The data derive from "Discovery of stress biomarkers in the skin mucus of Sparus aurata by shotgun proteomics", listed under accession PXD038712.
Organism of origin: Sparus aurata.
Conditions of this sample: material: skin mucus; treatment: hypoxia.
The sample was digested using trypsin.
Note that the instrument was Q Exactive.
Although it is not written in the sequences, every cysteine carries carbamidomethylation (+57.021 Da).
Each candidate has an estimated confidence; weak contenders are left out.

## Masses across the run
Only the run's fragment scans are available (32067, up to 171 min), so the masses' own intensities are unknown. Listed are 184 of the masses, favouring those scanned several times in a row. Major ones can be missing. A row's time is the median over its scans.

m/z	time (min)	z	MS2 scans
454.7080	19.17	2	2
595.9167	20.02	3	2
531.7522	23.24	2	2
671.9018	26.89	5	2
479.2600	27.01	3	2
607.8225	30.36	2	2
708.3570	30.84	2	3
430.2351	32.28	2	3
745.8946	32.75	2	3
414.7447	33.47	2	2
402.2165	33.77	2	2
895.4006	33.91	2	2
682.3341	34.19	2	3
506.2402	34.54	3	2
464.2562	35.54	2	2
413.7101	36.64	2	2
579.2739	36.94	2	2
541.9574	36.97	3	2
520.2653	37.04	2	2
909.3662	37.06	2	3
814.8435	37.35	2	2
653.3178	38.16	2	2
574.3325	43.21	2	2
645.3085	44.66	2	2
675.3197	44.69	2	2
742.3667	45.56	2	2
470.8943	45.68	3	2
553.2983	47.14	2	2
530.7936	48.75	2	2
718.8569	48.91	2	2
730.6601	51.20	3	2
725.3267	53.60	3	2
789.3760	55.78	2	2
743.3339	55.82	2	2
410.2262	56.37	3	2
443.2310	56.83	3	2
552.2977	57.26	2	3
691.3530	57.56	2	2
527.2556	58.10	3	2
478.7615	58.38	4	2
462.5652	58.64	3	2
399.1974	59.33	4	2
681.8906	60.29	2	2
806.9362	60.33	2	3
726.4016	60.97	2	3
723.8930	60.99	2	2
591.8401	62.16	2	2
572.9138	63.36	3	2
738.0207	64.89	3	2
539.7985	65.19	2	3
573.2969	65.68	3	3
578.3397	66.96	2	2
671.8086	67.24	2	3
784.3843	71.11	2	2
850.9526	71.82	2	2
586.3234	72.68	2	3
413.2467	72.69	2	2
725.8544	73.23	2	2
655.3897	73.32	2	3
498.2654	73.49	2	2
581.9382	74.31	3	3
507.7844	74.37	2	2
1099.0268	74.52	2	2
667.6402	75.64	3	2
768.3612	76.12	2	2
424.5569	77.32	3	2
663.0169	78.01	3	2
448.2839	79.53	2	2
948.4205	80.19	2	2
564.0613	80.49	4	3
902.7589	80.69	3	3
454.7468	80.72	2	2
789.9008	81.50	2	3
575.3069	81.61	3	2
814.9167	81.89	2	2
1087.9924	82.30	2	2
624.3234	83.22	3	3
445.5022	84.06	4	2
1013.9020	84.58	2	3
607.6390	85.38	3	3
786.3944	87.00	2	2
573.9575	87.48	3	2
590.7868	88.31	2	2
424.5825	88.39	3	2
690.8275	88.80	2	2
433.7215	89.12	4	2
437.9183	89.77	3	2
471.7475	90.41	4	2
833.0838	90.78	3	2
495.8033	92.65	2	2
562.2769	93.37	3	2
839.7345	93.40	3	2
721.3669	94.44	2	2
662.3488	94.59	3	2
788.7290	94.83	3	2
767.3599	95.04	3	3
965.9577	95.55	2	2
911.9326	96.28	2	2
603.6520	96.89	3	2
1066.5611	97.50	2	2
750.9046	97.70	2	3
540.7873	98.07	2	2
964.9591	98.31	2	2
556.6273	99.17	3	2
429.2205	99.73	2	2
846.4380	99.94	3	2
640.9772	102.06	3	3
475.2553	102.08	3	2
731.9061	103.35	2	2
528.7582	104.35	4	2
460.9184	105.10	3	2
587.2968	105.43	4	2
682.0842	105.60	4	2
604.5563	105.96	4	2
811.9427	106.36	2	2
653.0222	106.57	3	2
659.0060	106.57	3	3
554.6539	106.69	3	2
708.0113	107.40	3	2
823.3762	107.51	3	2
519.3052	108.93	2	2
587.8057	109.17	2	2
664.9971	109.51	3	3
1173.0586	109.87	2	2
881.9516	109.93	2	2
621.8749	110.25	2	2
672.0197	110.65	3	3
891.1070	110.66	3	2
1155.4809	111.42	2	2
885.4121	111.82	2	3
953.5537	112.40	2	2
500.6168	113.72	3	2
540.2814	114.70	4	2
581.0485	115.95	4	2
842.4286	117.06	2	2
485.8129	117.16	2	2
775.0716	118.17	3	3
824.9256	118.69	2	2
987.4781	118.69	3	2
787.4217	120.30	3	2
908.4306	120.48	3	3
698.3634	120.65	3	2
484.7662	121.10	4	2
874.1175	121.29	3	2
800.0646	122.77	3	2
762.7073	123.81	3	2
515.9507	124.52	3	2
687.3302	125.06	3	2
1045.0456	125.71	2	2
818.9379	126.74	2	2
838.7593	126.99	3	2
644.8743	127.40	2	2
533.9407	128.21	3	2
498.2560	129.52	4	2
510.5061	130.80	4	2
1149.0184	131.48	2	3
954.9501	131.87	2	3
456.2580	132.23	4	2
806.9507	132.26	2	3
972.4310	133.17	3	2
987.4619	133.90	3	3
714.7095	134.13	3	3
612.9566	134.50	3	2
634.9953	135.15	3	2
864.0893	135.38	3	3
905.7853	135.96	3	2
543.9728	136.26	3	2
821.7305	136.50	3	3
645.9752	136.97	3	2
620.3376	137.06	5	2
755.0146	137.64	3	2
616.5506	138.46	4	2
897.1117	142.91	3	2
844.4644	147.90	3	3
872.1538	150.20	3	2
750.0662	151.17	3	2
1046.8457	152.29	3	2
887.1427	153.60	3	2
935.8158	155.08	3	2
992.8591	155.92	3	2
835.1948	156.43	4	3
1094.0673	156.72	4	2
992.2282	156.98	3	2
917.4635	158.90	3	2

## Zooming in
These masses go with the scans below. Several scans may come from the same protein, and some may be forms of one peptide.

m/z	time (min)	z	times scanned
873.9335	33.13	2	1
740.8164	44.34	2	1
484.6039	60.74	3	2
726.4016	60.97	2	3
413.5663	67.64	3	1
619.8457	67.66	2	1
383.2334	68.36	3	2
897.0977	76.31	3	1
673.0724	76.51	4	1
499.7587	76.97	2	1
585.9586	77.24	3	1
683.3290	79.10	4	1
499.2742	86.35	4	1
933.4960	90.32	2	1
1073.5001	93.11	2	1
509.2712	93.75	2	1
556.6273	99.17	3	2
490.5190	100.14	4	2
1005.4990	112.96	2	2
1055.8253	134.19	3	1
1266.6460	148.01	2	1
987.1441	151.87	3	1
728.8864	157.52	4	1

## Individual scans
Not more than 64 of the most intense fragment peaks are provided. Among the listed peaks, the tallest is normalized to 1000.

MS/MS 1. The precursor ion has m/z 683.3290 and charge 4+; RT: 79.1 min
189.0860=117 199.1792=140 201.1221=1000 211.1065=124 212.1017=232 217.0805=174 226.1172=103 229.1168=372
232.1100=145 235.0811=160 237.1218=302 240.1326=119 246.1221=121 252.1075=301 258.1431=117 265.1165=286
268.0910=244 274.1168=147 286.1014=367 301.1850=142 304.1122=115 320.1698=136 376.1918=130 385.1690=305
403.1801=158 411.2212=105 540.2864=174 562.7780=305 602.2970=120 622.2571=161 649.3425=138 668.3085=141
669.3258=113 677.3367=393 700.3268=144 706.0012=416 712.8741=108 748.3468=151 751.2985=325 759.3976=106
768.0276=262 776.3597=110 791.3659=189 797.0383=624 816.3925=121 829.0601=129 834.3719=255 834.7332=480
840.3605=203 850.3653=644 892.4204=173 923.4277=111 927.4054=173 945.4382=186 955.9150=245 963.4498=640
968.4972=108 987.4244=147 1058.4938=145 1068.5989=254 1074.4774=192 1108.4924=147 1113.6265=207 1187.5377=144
Identified fragments:
m/z 540.2864: y4
m/z 669.3258: y5
m/z 816.3925: y6
m/z 945.4382: y7
m/z 1074.4774: y8
m/z 668.3085: y16³⁺
m/z 1058.4938: y17²⁺
m/z 706.0012: y17³⁺
m/z 768.0276: y18³⁺
m/z 797.0383: y19³⁺
m/z 834.7332: y20³⁺
m/z 229.1168: b2
m/z 258.1431: y2-NH3
m/z 211.1065: b2-H2O
m/z 411.2212: b4-H2O
m/z 201.1221: a2
Matches:
1. EVISWLDRNQSAEKEEFEHQQK [very likely]
Protein: a variant or close relative of Heat shock protein 8 (HSPA8, A0A671U983)

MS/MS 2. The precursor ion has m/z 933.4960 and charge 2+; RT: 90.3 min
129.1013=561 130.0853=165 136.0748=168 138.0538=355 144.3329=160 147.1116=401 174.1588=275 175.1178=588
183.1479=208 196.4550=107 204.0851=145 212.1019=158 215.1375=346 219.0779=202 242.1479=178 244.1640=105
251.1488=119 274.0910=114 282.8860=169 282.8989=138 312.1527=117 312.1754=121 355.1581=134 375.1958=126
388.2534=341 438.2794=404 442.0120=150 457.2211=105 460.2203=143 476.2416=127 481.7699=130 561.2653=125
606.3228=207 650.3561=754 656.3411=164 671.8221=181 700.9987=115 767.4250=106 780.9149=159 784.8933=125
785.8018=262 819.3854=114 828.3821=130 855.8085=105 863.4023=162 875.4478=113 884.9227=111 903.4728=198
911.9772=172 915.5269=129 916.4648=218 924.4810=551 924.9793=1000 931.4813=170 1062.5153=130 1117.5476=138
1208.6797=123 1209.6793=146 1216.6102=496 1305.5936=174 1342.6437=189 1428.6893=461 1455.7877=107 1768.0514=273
Identified fragments:
m/z 175.1178: y1
m/z 1117.5476: y9
m/z 1216.6102: y10
m/z 1428.6893: y12
m/z 438.2794: b4
m/z 650.3561: b6
m/z 481.7699: b9²⁺
m/z 1208.6797: b11
m/z 780.9149: b14²⁺
m/z 924.4810: p-H2O²⁺
m/z 924.9793: p-NH3²⁺
m/z 312.1527: PDV internal
m/z 1209.6793: b11 M+1
Matches:
1. APIRPDVVNFVHTNMR [very likely]
Protein: Ribosomal protein L4 (RPL4, A0A671VF19)

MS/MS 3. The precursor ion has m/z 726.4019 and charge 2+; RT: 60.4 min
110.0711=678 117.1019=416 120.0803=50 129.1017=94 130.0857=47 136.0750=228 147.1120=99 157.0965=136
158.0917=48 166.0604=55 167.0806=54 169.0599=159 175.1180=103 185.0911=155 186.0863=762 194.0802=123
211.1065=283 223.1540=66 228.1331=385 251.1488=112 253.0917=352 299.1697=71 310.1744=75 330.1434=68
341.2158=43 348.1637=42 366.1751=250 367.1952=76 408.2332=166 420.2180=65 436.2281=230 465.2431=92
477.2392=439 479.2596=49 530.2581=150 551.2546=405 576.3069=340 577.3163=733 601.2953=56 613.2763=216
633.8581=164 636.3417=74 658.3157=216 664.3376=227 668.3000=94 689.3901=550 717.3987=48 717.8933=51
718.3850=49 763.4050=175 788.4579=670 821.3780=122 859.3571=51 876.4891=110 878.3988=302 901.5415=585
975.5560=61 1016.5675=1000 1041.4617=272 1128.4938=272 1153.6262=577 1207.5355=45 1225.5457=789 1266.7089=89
Identified fragments:
m/z 175.1180: y1
m/z 420.2180: y4
m/z 477.2392: y5
m/z 576.3069: y6
m/z 689.3901: y7
m/z 788.4579: y8
m/z 901.5415: y9
m/z 1016.5675: y10
m/z 1153.6262: y11
m/z 577.3163: y11²⁺
m/z 1266.7089: y12
m/z 633.8581: y12²⁺
m/z 186.0863: b2
m/z 299.1697: b3
m/z 436.2281: b4
m/z 551.2546: b5
m/z 664.3376: b6
m/z 763.4050: b7
m/z 876.4891: b8
m/z 975.5560: b9
m/z 169.0599: b2-NH3
m/z 158.0917: a2
m/z 408.2332: a4
m/z 636.3417: a6
m/z 717.3987: p-H2O²⁺
m/z 129.1017: VG-CO internal
m/z 157.0965: VG internal
m/z 223.1540: IH-CO internal
m/z 251.1488: IH internal
m/z 253.0917: HD internal
m/z 366.1751: IHD internal
m/z 465.2431: HDIV internal
m/z 479.2596: IHDI internal
m/z 110.0711: immonium H
Matches:
1. GQIHDIVLVGGSTR [near certain]
Protein: Heat shock protein 8 (HSPA8, A0A671U983)

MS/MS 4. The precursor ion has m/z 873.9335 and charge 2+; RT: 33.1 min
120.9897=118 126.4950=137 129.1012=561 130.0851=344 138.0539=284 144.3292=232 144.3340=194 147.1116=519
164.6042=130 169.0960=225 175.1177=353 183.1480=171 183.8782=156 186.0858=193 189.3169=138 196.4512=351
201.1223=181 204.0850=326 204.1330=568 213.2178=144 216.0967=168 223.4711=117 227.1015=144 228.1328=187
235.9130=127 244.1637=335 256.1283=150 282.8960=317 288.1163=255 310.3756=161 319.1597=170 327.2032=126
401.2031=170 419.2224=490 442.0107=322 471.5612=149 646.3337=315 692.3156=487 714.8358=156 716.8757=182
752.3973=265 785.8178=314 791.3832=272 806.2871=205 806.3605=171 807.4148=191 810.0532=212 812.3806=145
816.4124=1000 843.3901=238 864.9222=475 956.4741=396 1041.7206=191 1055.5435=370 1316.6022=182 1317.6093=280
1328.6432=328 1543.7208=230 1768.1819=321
Identified fragments:
m/z 147.1116: y1
m/z 204.1330: y2
m/z 419.2224: y5
m/z 692.3156: y8
m/z 791.3832: y9
m/z 816.4124: y16²⁺
m/z 843.3901: b7
m/z 956.4741: b8
m/z 1055.5435: b9
m/z 1328.6432: b12
m/z 1543.7208: b15
m/z 129.1012: y1-H2O
m/z 130.0851: y1-NH3
m/z 807.4148: y16-H2O²⁺
m/z 864.9222: p-H2O²⁺
m/z 186.0858: GAG internal
m/z 216.0967: SGA internal
Matches:
1. DERNQSIIVSGESGAGK [very likely]
Protein: Myosin VA (MYO5A, A0A671YTD8)

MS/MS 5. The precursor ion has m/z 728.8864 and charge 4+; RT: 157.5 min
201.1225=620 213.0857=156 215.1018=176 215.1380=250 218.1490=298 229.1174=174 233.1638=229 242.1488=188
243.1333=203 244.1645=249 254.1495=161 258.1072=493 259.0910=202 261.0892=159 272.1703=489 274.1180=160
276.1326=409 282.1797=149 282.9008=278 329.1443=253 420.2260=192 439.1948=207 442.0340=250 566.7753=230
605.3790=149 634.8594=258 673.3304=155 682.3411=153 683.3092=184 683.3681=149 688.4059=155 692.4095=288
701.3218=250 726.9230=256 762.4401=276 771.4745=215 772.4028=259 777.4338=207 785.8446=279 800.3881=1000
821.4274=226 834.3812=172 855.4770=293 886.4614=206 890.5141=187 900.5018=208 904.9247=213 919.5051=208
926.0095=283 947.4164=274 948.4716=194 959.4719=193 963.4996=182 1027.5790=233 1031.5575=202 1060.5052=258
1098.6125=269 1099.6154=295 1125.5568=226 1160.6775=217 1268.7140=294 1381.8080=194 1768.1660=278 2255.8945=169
Identified fragments:
m/z 218.1490: y2
m/z 420.2260: y4
m/z 276.1326: y5²⁺
m/z 777.4338: y7
m/z 890.5141: y8
m/z 1027.5790: y9
m/z 1098.6125: y10
m/z 1268.7140: y12
m/z 634.8594: y12²⁺
m/z 1381.8080: y13
m/z 726.9230: y14²⁺
m/z 762.4401: y15²⁺
m/z 855.4770: y17²⁺
m/z 919.5051: y19²⁺
m/z 201.1225: b2
m/z 701.3218: b6
m/z 800.3881: b7
m/z 566.7753: b10²⁺
m/z 683.3092: b6-H2O
m/z 673.3304: a6
m/z 242.1488: ALG internal
m/z 258.1072: AGE internal
m/z 329.1443: AGEA internal
m/z 1099.6154: y10 M+1
Matches:
1. ISDHTFVFQGAGEAALGIAHLLIMAMAK [near certain]
Protein: Malic enzyme (ME3, A0A671V5N0)

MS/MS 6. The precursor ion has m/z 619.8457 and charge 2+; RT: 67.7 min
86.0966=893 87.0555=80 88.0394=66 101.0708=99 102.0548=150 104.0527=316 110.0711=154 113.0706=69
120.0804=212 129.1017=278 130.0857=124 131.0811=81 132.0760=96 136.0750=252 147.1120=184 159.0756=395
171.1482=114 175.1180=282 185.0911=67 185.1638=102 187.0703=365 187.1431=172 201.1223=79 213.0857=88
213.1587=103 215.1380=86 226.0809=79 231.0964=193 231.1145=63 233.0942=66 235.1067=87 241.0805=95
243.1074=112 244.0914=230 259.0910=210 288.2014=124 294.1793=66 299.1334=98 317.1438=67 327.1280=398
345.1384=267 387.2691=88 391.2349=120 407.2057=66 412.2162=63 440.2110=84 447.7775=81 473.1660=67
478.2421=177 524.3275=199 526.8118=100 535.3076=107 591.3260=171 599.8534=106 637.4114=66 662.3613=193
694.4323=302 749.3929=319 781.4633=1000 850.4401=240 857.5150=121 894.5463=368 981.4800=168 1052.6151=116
Identified fragments:
m/z 175.1180: y1
m/z 288.2014: y2
m/z 387.2691: y3
m/z 524.3275: y4
m/z 637.4114: y5
m/z 694.4323: y6
m/z 781.4633: y7
m/z 391.2349: y7²⁺
m/z 894.5463: y8
m/z 447.7775: y8²⁺
m/z 1052.6151: y10
m/z 526.8118: y10²⁺
m/z 187.0703: b2
m/z 244.0914: b3
m/z 345.1384: b4
m/z 226.0809: b3-H2O
m/z 327.1280: b4-H2O
m/z 440.2110: b5-H2O
m/z 88.0394: a1
m/z 159.0756: a2
m/z 317.1438: a4
m/z 185.1638: VL-CO internal
m/z 187.1431: TI-CO internal
m/z 201.1223: IS internal
m/z 213.1587: VL internal
m/z 215.1380: TI internal
m/z 86.0966: immonium L/I
m/z 110.0711: immonium H
Matches:
1. DAGTISGLHVLR [near certain]
Protein: a variant or close relative of Heat shock protein 8 (HSPA8, A0A671U983)

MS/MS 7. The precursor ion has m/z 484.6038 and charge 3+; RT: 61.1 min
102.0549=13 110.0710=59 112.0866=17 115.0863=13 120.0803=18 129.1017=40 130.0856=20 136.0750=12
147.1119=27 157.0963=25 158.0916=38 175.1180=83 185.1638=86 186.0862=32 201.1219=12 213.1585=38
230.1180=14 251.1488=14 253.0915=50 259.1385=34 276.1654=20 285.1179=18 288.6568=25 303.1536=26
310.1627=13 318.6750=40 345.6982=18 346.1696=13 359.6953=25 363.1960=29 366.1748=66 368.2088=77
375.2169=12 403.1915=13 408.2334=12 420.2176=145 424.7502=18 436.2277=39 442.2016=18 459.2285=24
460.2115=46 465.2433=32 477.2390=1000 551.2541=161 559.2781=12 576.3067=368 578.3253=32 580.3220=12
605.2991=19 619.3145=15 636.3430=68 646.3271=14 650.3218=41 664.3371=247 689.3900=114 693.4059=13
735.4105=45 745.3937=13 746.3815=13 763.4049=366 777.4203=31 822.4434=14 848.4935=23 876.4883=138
Same neutral mass as scan 3, at another charge. The peaks in common include that scan's b6, b7, b8, y1, y4, y5, y6 and y7.
Identified fragments:
m/z 175.1180: y1
m/z 276.1654: y2
m/z 363.1960: y3
m/z 420.2176: y4
m/z 477.2390: y5
m/z 576.3067: y6
m/z 288.6568: y6²⁺
m/z 689.3900: y7
m/z 186.0862: b2
m/z 436.2277: b4
m/z 551.2541: b5
m/z 664.3371: b6
m/z 763.4049: b7
m/z 876.4883: b8
m/z 259.1385: y2-NH3
m/z 346.1696: y3-NH3
m/z 403.1915: y4-NH3
m/z 459.2285: y5-H2O
m/z 460.2115: y5-NH3
m/z 230.1180: y5-H2O²⁺
m/z 559.2781: y6-NH3
m/z 646.3271: b6-H2O
m/z 745.3937: b7-H2O
m/z 746.3815: b7-NH3
m/z 158.0916: a2
m/z 408.2334: a4
m/z 636.3430: a6
m/z 735.4105: a7
m/z 848.4935: a8
m/z 129.1017: VG-CO internal
m/z 157.0963: VG internal
m/z 185.1638: IV-CO internal
m/z 213.1585: IV internal
m/z 251.1488: IH internal
m/z 253.0915: HD internal
m/z 366.1748: IHD internal
m/z 465.2433: HDIV internal
m/z 110.0710: immonium H
m/z 112.0866: immonium R-NH3
Matches:
1. GQIHDIVLVGGSTR [near certain]
Protein: Heat shock protein 8 (HSPA8, A0A671U983)

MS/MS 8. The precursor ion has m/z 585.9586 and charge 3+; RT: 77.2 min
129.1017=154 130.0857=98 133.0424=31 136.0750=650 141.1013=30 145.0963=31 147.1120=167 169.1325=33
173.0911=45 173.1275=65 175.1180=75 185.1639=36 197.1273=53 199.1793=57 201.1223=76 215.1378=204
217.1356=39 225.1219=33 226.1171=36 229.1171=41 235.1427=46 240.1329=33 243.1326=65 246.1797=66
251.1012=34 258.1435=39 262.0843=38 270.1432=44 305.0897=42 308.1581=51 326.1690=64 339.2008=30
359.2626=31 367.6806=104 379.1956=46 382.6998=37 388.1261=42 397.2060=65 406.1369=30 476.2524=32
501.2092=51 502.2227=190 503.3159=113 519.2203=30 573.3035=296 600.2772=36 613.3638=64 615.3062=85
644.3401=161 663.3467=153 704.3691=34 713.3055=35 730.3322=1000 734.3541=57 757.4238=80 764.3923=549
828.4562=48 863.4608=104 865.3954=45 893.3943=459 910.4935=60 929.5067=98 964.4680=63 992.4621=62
Identified fragments:
m/z 147.1120: y1
m/z 246.1797: y2
m/z 359.2626: y3
m/z 503.3159: y5
m/z 663.3467: y6
m/z 764.3923: y7
m/z 382.6998: y7²⁺
m/z 863.4608: y8
m/z 502.2227: b4
m/z 615.3062: b5
m/z 308.1581: b5²⁺
m/z 730.3322: b6
m/z 893.3943: b7
m/z 992.4621: b8
m/z 129.1017: y1-H2O
m/z 130.0857: y1-NH3
m/z 215.1378: y4-NH3²⁺
m/z 713.3055: b6-NH3
m/z 865.3954: a7
m/z 964.4680: a8
m/z 173.1275: VT-CO internal
m/z 201.1223: VT internal
m/z 225.1219: EL-H2O internal
m/z 229.1171: LD internal
m/z 240.1329: GSL-H2O internal
m/z 243.1326: EL internal
m/z 258.1435: GSL internal
m/z 262.0843: TC internal
m/z 305.0897: CGS internal
m/z 406.1369: TCGS internal
m/z 133.0424: immonium C(cam)
m/z 136.0750: immonium Y
Matches:
1. RESELDYVTCGSLVK [near certain]
Protein: Stromal cell-derived factor 2-like 1 (SDF2L1, A0A671VFL4)

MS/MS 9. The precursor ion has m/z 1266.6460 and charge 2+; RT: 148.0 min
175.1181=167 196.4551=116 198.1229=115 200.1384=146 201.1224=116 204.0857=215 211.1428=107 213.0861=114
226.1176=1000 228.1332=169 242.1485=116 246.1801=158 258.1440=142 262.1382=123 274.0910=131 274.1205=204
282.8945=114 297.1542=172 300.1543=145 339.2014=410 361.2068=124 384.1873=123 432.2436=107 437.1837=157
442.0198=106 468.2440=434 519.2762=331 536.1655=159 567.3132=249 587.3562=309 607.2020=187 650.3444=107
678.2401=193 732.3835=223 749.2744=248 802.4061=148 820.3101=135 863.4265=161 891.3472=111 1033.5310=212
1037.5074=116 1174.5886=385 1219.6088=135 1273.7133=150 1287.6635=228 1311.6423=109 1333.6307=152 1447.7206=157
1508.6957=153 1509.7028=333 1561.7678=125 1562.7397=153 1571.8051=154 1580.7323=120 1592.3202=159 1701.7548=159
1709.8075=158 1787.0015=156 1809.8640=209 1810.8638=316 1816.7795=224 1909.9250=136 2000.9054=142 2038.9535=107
Identified fragments:
m/z 262.1382: y2
m/z 361.2068: y3
m/z 432.2436: y4
m/z 519.2762: y5
m/z 732.3835: y7
m/z 863.4265: y8
m/z 1033.5310: y10
m/z 1333.6307: y13
m/z 1809.8640: y17
m/z 1810.8638: y17 M+1
Matches:
1. GVPQIEVTFDIDANGIMNVSAVDK [very likely]
Protein: Heat shock protein 8 (HSPA8, A0A671U983)

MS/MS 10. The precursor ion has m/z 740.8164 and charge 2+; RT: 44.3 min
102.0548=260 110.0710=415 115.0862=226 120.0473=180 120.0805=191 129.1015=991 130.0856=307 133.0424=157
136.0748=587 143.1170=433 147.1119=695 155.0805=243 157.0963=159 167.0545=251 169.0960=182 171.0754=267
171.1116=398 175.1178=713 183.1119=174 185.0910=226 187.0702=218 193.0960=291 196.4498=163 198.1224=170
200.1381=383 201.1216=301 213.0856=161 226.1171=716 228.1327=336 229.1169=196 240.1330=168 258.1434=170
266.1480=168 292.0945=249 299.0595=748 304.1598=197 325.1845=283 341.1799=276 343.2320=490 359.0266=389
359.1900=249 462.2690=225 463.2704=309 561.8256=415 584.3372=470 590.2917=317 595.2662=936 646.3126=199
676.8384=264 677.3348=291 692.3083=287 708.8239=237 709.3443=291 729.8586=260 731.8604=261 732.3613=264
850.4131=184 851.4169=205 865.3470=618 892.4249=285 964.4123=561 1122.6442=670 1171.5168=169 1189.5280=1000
Identified fragments:
m/z 147.1119: y1
m/z 343.2320: y3
m/z 590.2917: y5
m/z 865.3470: y7
m/z 964.4123: y8
m/z 1189.5280: y10
m/z 595.2662: y10²⁺
m/z 292.0945: b3
m/z 129.1015: y1-H2O
m/z 130.0856: y1-NH3
m/z 1171.5168: y10-H2O
m/z 325.1845: PQV internal
m/z 133.0424: immonium C(cam)
Matches:
1. SGM(ox)PQVCDSCPVK [near certain]
Protein: Si:ch211-210b2.2 (LOC115569421, A0A671TIB5)

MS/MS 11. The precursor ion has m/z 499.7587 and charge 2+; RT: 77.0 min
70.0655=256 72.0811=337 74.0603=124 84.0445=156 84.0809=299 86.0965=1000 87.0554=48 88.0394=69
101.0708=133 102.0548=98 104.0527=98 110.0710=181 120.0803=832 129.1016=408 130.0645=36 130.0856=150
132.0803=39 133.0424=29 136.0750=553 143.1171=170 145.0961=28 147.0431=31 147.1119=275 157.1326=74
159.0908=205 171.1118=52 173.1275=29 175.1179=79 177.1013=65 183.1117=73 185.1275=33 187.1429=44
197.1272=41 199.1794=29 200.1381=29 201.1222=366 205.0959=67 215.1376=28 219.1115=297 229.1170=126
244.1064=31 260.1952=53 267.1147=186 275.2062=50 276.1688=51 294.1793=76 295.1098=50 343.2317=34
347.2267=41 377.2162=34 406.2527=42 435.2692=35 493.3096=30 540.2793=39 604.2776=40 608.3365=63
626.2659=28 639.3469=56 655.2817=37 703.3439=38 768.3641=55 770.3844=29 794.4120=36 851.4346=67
Identified fragments:
m/z 147.1119: y1
m/z 275.2062: y2
m/z 493.3096: y4
m/z 608.3365: y5
m/z 794.4120: y6
m/z 851.4346: y7
m/z 205.0959: b2
m/z 129.1016: y1-H2O
m/z 130.0856: y1-NH3
m/z 177.1013: a2
m/z 84.0809: immonium K-NH3
m/z 88.0394: immonium D
m/z 120.0803: immonium F
m/z 159.0908: immonium W
Matches:
1. FGWDAFKK [near certain]
Protein: Si:ch211-210b2.2 (LOC115569421, A0A671TIB5)

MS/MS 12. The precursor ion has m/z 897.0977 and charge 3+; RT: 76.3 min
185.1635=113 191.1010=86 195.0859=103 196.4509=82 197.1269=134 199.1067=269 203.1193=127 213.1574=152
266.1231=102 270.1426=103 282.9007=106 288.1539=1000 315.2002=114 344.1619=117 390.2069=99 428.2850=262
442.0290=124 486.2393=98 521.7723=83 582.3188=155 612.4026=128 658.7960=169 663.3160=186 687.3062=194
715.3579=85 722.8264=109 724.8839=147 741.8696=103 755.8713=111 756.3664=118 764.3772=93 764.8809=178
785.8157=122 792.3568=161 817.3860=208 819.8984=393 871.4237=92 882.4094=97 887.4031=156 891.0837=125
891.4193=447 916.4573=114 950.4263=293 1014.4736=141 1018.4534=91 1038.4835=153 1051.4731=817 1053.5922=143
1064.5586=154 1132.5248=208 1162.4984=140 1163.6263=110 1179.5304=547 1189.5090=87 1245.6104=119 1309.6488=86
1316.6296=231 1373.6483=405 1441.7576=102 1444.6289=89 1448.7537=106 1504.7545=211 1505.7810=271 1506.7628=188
Identified fragments:
m/z 390.2069: y4
m/z 663.3160: y6
m/z 792.3568: y7
m/z 950.4263: y9
m/z 1051.4731: y10
m/z 1179.5304: y11
m/z 658.7960: y12²⁺
m/z 687.3062: y13²⁺
m/z 1444.6289: y14
m/z 722.8264: y14²⁺
m/z 887.4031: y17²⁺
m/z 486.2393: b4
m/z 817.3860: b7
m/z 916.4573: b8
m/z 1132.5248: b10
m/z 1245.6104: b11
m/z 755.8713: b14²⁺
m/z 819.8984: b15²⁺
m/z 1162.4984: y11-NH3
m/z 891.0837: p-H2O³⁺
m/z 891.4193: p-NH3³⁺
m/z 195.0859: GH internal
m/z 266.1231: HQ internal
m/z 756.3664: b14²⁺ M+1
Matches:
1. NSRQPYAVSELAGHQTSAESWGTGR [near certain]
Protein: Ribosomal protein L4 (RPL4, A0A671VF19)

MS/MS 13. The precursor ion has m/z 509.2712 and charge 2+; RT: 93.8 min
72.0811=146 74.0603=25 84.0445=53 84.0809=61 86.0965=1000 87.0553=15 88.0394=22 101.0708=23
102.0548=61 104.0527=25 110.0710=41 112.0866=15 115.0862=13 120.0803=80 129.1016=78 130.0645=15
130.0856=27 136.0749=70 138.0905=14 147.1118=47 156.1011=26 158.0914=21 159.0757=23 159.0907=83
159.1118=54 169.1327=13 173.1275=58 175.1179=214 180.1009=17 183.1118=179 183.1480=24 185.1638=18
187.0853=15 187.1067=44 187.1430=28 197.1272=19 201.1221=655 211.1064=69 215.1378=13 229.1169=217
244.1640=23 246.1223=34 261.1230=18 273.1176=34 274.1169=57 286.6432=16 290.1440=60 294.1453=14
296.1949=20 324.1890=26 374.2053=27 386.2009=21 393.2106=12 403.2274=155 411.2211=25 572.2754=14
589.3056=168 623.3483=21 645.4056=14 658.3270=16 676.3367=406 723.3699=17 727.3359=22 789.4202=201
Identified fragments:
m/z 175.1179: y1
m/z 290.1440: y2
m/z 403.2274: y3
m/z 589.3056: y4
m/z 676.3367: y5
m/z 789.4202: y6
m/z 229.1169: b2
m/z 158.0914: y1-NH3
m/z 273.1176: y2-NH3
m/z 386.2009: y3-NH3
m/z 572.2754: y4-NH3
m/z 286.6432: y4-NH3²⁺
m/z 658.3270: y5-H2O
m/z 211.1064: b2-H2O
m/z 324.1890: b3-H2O
m/z 411.2211: b4-H2O
m/z 102.0548: a1
m/z 201.1221: a2
m/z 246.1223: SW-CO internal
m/z 274.1169: SW internal
m/z 72.0811: immonium V
m/z 84.0445: immonium E-H2O
m/z 86.0965: immonium L/I
m/z 88.0394: immonium D
m/z 112.0866: immonium R-NH3
m/z 159.0907: immonium W
Matches:
1. EVISWLDR [near certain]
Protein: a variant or close relative of Heat shock protein 8 (HSPA8, A0A671U983)

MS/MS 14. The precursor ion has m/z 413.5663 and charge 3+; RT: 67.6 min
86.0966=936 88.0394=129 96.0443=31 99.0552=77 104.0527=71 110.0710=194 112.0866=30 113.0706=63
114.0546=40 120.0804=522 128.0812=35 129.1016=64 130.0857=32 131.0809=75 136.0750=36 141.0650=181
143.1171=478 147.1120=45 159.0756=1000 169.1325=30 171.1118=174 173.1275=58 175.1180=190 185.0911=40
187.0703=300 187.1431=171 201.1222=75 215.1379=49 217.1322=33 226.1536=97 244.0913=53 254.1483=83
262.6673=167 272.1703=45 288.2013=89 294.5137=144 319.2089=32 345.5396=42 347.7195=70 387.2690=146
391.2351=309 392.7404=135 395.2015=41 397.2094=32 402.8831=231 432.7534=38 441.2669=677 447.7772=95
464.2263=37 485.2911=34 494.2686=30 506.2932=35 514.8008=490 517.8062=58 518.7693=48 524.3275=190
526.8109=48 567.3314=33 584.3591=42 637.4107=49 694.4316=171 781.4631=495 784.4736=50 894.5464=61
The same neutral mass as scan 6, in a different charge state and at about the same time. The peaks in common include that scan's y4, y5, y6, y7, y7²⁺, y8, y8²⁺ and y10²⁺.
Identified fragments:
m/z 175.1180: y1
m/z 288.2013: y2
m/z 387.2690: y3
m/z 524.3275: y4
m/z 262.6673: y4²⁺
m/z 637.4107: y5
m/z 319.2089: y5²⁺
m/z 694.4316: y6
m/z 347.7195: y6²⁺
m/z 781.4631: y7
m/z 391.2351: y7²⁺
m/z 894.5464: y8
m/z 447.7772: y8²⁺
m/z 526.8109: y10²⁺
m/z 187.0703: b2
m/z 244.0913: b3
m/z 517.8062: y10-H2O²⁺
m/z 88.0394: a1
m/z 159.0756: a2
m/z 143.1171: GL-CO internal
m/z 171.1118: GL internal
m/z 173.1275: IS-CO internal
m/z 187.1431: TI-CO internal
m/z 201.1222: IS internal
m/z 215.1379: TI internal
m/z 395.2015: SGLH internal
m/z 86.0966: immonium L/I
m/z 110.0710: immonium H
m/z 112.0866: immonium R-NH3
Matches:
1. DAGTISGLHVLR [near certain]
Protein: a variant or close relative of Heat shock protein 8 (HSPA8, A0A671U983)

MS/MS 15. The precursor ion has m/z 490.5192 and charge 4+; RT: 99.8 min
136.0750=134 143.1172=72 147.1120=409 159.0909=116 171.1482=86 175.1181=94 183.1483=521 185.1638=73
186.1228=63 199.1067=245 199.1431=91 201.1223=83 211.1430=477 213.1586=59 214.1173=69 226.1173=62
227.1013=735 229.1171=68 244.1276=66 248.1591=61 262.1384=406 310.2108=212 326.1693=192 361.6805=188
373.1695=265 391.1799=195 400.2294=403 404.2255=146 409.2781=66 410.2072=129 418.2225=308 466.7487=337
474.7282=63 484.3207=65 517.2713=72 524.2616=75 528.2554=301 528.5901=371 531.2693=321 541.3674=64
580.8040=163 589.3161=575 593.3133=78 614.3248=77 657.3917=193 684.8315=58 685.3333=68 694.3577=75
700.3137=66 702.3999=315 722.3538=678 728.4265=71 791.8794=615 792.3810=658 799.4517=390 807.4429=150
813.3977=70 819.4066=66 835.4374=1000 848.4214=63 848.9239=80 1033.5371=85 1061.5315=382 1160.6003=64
Identified fragments:
m/z 147.1120: y1
m/z 262.1384: y2
m/z 391.1799: y3
m/z 589.3161: y5
m/z 702.3999: y6
m/z 799.4517: y7
m/z 400.2294: y7²⁺
m/z 593.3133: b5
m/z 722.3538: b6
m/z 361.6805: b6²⁺
m/z 835.4374: b7
m/z 418.2225: b7²⁺
m/z 466.7487: b8²⁺
m/z 1061.5315: b9
m/z 531.2693: b9²⁺
m/z 1160.6003: b10
m/z 580.8040: b10²⁺
m/z 244.1276: y2-H2O
m/z 373.1695: y3-H2O
m/z 694.3577: a6
m/z 807.4429: a7
m/z 1033.5371: a9
m/z 171.1482: VV-CO internal
m/z 183.1483: IP-CO internal
m/z 185.1638: LV-CO internal
m/z 199.1067: PE-CO internal
m/z 199.1431: VV internal
m/z 201.1223: EV-CO internal
m/z 211.1430: IP internal
m/z 213.1586: LV internal
m/z 227.1013: PE internal
m/z 229.1171: EV internal
m/z 310.2108: VPL internal
m/z 326.1693: PEV internal
m/z 409.2781: VPLV internal
Matches:
1. GHRIEEIPEVPLVVEDK [near certain]
Protein: Ribosomal protein L4 (RPL4, A0A671VF19)

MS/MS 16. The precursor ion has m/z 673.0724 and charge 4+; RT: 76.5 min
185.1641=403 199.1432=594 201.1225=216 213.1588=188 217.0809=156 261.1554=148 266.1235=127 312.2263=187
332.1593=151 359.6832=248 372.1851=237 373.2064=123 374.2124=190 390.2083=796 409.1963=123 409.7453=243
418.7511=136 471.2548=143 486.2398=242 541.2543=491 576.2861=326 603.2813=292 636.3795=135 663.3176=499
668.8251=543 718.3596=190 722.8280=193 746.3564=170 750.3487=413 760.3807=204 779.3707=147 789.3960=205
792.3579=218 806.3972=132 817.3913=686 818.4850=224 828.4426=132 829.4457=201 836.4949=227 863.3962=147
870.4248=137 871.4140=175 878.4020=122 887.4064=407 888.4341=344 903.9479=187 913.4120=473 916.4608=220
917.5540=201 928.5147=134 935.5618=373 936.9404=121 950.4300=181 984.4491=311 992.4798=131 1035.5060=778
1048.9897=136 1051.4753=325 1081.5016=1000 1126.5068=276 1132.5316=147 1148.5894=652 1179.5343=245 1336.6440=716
The same neutral mass as scan 12, in a different charge state and at about the same time. Recurring here: that scan's y4, y6, y7, y9, y10, y11, y14²⁺ and y17²⁺.
Identified fragments:
m/z 390.2083: y4
m/z 576.2861: y5
m/z 663.3176: y6
m/z 332.1593: y6²⁺
m/z 792.3579: y7
m/z 863.3962: y8
m/z 950.4300: y9
m/z 1051.4753: y10
m/z 1179.5343: y11
m/z 722.8280: y14²⁺
m/z 779.3707: y15²⁺
m/z 887.4064: y17²⁺
m/z 936.9404: y18²⁺
m/z 486.2398: b4
m/z 746.3564: b6
m/z 817.3913: b7
m/z 409.1963: b7²⁺
m/z 916.4608: b8
m/z 1132.5316: b10
m/z 870.4248: b16²⁺
m/z 878.4020: y17-H2O²⁺
m/z 1048.9897: b20-NH3²⁺
m/z 718.3596: a6
m/z 789.3960: a7
m/z 266.1235: AGH internal
Matches:
1. NSRQPYAVSELAGHQTSAESWGTGR [near certain]
Protein: Ribosomal protein L4 (RPL4, A0A671VF19)
Likely co-fragmented peptide: VVIFQQEIENK (2+), giving b2 199.1432, y2 261.1554, b3 312.2263, y6 760.3807, y7 888.4341, y8 1035.5060, y9 1148.5894

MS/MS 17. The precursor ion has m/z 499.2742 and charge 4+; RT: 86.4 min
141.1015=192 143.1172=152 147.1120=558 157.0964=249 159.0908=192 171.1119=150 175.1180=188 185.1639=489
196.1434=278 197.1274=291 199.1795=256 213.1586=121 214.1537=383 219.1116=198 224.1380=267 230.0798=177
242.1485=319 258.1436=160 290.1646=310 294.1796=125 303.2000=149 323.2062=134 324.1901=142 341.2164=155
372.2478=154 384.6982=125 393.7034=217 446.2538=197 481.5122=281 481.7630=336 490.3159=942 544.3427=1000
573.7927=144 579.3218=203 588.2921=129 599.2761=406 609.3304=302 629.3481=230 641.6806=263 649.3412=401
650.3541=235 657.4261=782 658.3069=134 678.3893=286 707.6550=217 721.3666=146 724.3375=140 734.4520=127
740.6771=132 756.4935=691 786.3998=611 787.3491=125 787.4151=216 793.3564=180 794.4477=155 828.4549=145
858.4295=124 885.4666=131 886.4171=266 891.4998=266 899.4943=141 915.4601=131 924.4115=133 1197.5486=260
Identified fragments:
m/z 147.1120: y1
m/z 649.3412: y5
m/z 786.3998: y6
m/z 393.7034: y6²⁺
m/z 885.4666: y7
m/z 573.7927: y9²⁺
m/z 609.3304: y15³⁺
m/z 641.6806: y16³⁺
m/z 481.5122: y16⁴⁺
m/z 650.3541: b6
m/z 384.6982: y6-H2O²⁺
m/z 721.3666: y12-H2O²⁺
m/z 141.1015: a2
m/z 481.7630: y16⁴⁺ M+1
Matches:
1. APIRPDVVNFVHTNMRK [near certain]
Protein: Ribosomal protein L4 (RPL4, A0A671VF19)

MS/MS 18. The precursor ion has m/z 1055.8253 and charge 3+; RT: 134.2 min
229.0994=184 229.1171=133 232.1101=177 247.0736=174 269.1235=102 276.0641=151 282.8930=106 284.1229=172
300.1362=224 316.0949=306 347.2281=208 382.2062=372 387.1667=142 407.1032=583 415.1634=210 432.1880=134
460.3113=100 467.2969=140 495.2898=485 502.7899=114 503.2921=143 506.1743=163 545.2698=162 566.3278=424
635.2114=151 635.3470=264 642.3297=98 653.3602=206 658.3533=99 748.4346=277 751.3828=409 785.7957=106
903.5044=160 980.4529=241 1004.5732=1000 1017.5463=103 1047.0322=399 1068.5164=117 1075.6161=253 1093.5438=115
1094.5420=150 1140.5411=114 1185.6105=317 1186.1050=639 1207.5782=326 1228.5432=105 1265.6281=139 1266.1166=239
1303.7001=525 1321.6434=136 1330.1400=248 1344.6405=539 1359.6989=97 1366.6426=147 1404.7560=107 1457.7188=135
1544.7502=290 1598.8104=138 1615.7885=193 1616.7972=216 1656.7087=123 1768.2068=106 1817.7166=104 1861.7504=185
Identified fragments: -
Matches: unidentified

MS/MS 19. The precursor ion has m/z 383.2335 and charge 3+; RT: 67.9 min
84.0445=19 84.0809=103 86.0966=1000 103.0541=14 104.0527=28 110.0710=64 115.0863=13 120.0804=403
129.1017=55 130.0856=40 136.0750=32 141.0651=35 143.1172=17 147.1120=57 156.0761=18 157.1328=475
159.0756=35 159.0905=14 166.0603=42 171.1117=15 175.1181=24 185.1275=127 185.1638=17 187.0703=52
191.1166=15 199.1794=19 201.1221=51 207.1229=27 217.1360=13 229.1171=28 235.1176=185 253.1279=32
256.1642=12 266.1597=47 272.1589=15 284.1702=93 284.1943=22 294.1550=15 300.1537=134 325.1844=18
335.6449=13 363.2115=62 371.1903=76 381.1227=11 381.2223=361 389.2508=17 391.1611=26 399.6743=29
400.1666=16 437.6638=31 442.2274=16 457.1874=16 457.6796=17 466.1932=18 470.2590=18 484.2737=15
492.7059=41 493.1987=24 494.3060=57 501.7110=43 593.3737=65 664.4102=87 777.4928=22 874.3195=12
Identified fragments:
m/z 147.1120: y1
m/z 284.1702: y2
m/z 381.2223: y3
m/z 191.1166: y3²⁺
m/z 494.3060: y4
m/z 593.3737: y5
m/z 664.4102: y6
m/z 777.4928: y7
m/z 389.2508: y7²⁺
m/z 185.1275: b2
m/z 256.1642: b3
m/z 371.1903: b4
m/z 484.2737: b5
m/z 129.1017: y1-H2O
m/z 130.0856: y1-NH3
m/z 266.1597: y2-H2O
m/z 363.2115: y3-H2O
m/z 157.1328: a2
m/z 143.1172: AV-CO internal
m/z 159.0756: AD-CO internal
m/z 171.1117: AV internal
m/z 187.0703: AD internal
m/z 201.1221: DL-CO internal
m/z 207.1229: PH-CO internal
m/z 229.1171: DL internal
m/z 235.1176: PH internal
m/z 284.1943: LAV internal
m/z 300.1537: IAD internal
m/z 84.0809: immonium K-NH3
m/z 86.0966: immonium L/I
m/z 110.0710: immonium H
Matches:
1. AIADLAVIPHK [near certain]
Protein: Si:ch211-210b2.2 (LOC115569421, A0A671TIB5)

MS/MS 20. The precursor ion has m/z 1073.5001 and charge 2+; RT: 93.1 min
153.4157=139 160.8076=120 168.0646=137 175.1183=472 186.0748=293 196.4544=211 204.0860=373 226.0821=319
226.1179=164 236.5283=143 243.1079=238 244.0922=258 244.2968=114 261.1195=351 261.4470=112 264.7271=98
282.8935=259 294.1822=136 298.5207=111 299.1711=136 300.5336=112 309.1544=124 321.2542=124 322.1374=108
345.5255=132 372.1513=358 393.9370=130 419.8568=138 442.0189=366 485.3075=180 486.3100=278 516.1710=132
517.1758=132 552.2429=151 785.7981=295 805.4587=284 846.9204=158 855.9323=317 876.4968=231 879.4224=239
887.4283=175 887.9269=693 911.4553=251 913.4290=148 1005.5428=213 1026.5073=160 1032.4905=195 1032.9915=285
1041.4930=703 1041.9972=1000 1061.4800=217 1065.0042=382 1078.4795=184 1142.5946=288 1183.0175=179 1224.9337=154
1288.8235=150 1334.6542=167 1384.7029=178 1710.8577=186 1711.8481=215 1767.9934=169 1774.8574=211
Identified fragments:
m/z 175.1183: y1
m/z 1334.6542: y11
m/z 1774.8574: y15
m/z 887.9269: y15²⁺
m/z 244.0922: b2
m/z 372.1513: b3
m/z 805.4587: y7-CH4SO
m/z 876.4968: y8-CH4SO
m/z 1142.5946: y10-CH4SO
m/z 1384.7029: y12-CH4SO
m/z 1710.8577: y15-CH4SO
m/z 855.9323: y15-CH4SO²⁺
m/z 879.4224: y15-NH3²⁺
m/z 226.0821: b2-H2O
m/z 552.2429: b5-H2O
m/z 1065.0042: p-NH3²⁺
m/z 1711.8481: y15-CH4SO M+1
Matches:
1. (ac)-SNQPTQNQHEAAYLSLM(ox)R [toss-up]
Protein: Si:ch211-210b2.2 (LOC115569421, A0A671TIB5), if the peptide is right

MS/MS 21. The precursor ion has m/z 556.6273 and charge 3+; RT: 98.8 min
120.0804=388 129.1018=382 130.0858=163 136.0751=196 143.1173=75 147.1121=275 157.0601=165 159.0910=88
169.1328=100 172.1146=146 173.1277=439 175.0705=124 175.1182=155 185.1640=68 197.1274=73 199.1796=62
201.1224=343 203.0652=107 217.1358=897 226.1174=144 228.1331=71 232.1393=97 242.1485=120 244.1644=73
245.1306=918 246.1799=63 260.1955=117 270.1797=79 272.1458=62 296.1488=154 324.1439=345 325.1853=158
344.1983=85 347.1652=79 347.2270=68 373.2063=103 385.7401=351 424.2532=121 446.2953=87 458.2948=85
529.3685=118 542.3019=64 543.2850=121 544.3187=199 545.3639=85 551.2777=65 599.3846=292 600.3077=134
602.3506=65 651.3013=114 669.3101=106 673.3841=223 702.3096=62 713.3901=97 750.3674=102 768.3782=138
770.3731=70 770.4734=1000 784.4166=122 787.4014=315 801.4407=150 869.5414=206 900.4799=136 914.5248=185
Identified fragments:
m/z 147.1121: y1
m/z 244.1644: y2
m/z 544.3187: y5
m/z 787.4014: y7
m/z 900.4799: y8
m/z 324.1439: b2
m/z 669.3101: b5
m/z 768.3782: b6
m/z 129.1018: y1-H2O
m/z 130.0858: y1-NH3
m/z 770.3731: y7-NH3
m/z 651.3013: b5-H2O
m/z 750.3674: b6-H2O
m/z 296.1488: a2
m/z 120.0804: immonium F
m/z 159.0910: immonium W
Matches:
1. HWPFTVINEGSRPK [near certain]
Protein: a variant or close relative of Heat shock protein 8 (HSPA8, A0A671U983)
Likely co-fragmented peptide: MLVPQVVSLK (2+), giving b2 245.1306, y2 260.1955, b3 344.1983, y3 347.2270, y4 446.2953, y5 545.3639, y7 770.4734, y8 869.5414

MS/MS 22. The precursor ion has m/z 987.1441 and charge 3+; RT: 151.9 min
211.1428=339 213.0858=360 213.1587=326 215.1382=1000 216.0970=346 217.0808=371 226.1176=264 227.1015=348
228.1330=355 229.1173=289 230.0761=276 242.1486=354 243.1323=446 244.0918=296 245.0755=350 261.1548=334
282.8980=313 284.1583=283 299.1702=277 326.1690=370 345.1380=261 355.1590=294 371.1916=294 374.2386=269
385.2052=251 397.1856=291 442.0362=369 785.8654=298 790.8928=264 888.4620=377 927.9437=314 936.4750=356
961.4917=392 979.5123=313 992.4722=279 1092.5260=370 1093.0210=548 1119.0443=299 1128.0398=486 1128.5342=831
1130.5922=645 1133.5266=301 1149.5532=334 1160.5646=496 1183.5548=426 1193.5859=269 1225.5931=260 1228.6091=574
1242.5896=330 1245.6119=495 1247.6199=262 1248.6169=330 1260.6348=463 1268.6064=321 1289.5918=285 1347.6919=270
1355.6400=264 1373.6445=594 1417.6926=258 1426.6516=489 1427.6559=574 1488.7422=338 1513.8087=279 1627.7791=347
Identified fragments:
m/z 1160.5646: y10
m/z 1289.5918: y11
m/z 1426.6516: y12
m/z 927.9437: y16²⁺
m/z 992.4722: y17²⁺
m/z 1092.5260: y19²⁺
m/z 1128.0398: y20²⁺
m/z 215.1382: b2
m/z 1242.5896: b23²⁺
m/z 1119.0443: y20-H2O²⁺
m/z 284.1583: b3-H2O
m/z 371.1916: b4-H2O
m/z 1183.5548: b22-NH3²⁺
m/z 1093.0210: y19²⁺ M+1
m/z 1128.5342: y20²⁺ M+1
m/z 1427.6559: y12 M+1
Matches:
1. TLSSSTQASIEIDSLHEGTDFYTSITR [very likely]
Protein: a variant or close relative of Heat shock protein 8 (HSPA8, A0A671U983)

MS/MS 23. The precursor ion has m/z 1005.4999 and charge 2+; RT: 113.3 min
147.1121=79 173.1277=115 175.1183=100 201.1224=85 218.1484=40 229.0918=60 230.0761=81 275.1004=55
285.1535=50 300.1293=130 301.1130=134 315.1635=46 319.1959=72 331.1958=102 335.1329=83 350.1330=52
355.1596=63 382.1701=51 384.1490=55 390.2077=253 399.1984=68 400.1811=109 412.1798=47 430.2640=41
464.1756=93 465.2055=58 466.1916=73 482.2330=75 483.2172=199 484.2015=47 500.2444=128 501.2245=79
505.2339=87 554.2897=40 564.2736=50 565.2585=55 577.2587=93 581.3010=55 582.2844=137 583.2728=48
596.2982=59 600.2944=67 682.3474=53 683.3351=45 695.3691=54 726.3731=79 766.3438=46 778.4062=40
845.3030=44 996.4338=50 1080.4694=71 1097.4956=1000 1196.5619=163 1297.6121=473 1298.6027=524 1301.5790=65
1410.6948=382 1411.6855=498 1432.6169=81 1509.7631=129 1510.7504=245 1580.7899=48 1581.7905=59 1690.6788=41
Identified fragments:
m/z 175.1183: y1
m/z 390.2077: y3
m/z 505.2339: y4
m/z 766.3438: y6
m/z 1097.4956: y9
m/z 1196.5619: y10
m/z 1297.6121: y11
m/z 1410.6948: y12
m/z 1509.7631: y13
m/z 1580.7899: y14
m/z 201.1224: b2
m/z 315.1635: b3
m/z 501.2245: b5
m/z 600.2944: b6
m/z 1080.4694: y9-NH3
m/z 412.1798: b4-H2O
m/z 483.2172: b5-H2O
m/z 484.2015: b5-NH3
m/z 582.2844: b6-H2O
m/z 583.2728: b6-NH3
m/z 695.3691: b7-H2O
m/z 173.1277: a2
m/z 230.0761: NN(deam) internal
m/z 301.1130: NN(deam)A internal
m/z 400.1811: VNN(deam)A internal
m/z 464.1756: FNDS internal
m/z 1581.7905: y14 M+1
Matches:
1. TVNN(deam)AVITVPAYFNDSQR [toss-up]
2. TVN(deam)NAVITVPAYFNDSQR [long shot]
Positional isomers that this scan does not fully resolve.
Protein: Heat shock protein 8 (HSPA8, A0A671U983), if the peptide is right

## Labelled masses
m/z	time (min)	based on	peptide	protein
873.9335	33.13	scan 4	DERNQSIIVSGESGAGK	MYO5A
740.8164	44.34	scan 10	SGM(ox)PQVCDSCPVK	Si:ch211-210b2.2 (A0A671TIB5)
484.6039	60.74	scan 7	GQIHDIVLVGGSTR	HSPA8
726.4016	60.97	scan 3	GQIHDIVLVGGSTR	HSPA8
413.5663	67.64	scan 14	DAGTISGLHVLR	a variant or close relative of HSPA8
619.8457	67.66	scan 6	DAGTISGLHVLR	a variant or close relative of HSPA8
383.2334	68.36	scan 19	AIADLAVIPHK	Si:ch211-210b2.2 (A0A671TIB5)
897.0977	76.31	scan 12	NSRQPYAVSELAGHQTSAESWGTGR	RPL4
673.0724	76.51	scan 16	NSRQPYAVSELAGHQTSAESWGTGR	RPL4
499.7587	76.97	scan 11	FGWDAFKK	Si:ch211-210b2.2 (A0A671TIB5)
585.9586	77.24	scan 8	RESELDYVTCGSLVK	SDF2L1
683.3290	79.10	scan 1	EVISWLDRNQSAEKEEFEHQQK	a variant or close relative of HSPA8
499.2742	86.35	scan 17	APIRPDVVNFVHTNMRK	RPL4
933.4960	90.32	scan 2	APIRPDVVNFVHTNMR	RPL4
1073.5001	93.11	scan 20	(ac)-SNQPTQNQHEAAYLSLM(ox)R (uncertain)	Si:ch211-210b2.2 (A0A671TIB5), if the peptide is right
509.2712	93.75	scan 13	EVISWLDR	a variant or close relative of HSPA8
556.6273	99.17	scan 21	HWPFTVINEGSRPK	a variant or close relative of HSPA8
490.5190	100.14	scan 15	GHRIEEIPEVPLVVEDK	RPL4
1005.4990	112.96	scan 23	TVNN(deam)AVITVPAYFNDSQR (uncertain)	HSPA8, if the peptide is right
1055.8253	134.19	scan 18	no label	-
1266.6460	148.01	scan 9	GVPQIEVTFDIDANGIMNVSAVDK	HSPA8
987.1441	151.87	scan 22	TLSSSTQASIEIDSLHEGTDFYTSITR	a variant or close relative of HSPA8
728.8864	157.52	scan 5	ISDHTFVFQGAGEAALGIAHLLIMAMAK	ME3

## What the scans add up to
- Scans 1, 3, 6, 7, 9, 13, 14, 21 and 22: 7 peptides of Heat shock protein 8 (HSPA8, A0A671U983) or of its close relatives. Scan 23 may belong here too.
- Scans 2, 12, 15, 16 and 17: 4 peptides of Ribosomal protein L4 (RPL4, A0A671VF19). These scans cover residues 30-71 and 141-157 of its 376 residues.
- Scans 10, 11 and 19: 3 peptides of Si:ch211-210b2.2 (LOC115569421, A0A671TIB5). These scans cover residues 482-494, 700-710 and 843-850 of its 918 residues. Scan 20 may belong here too.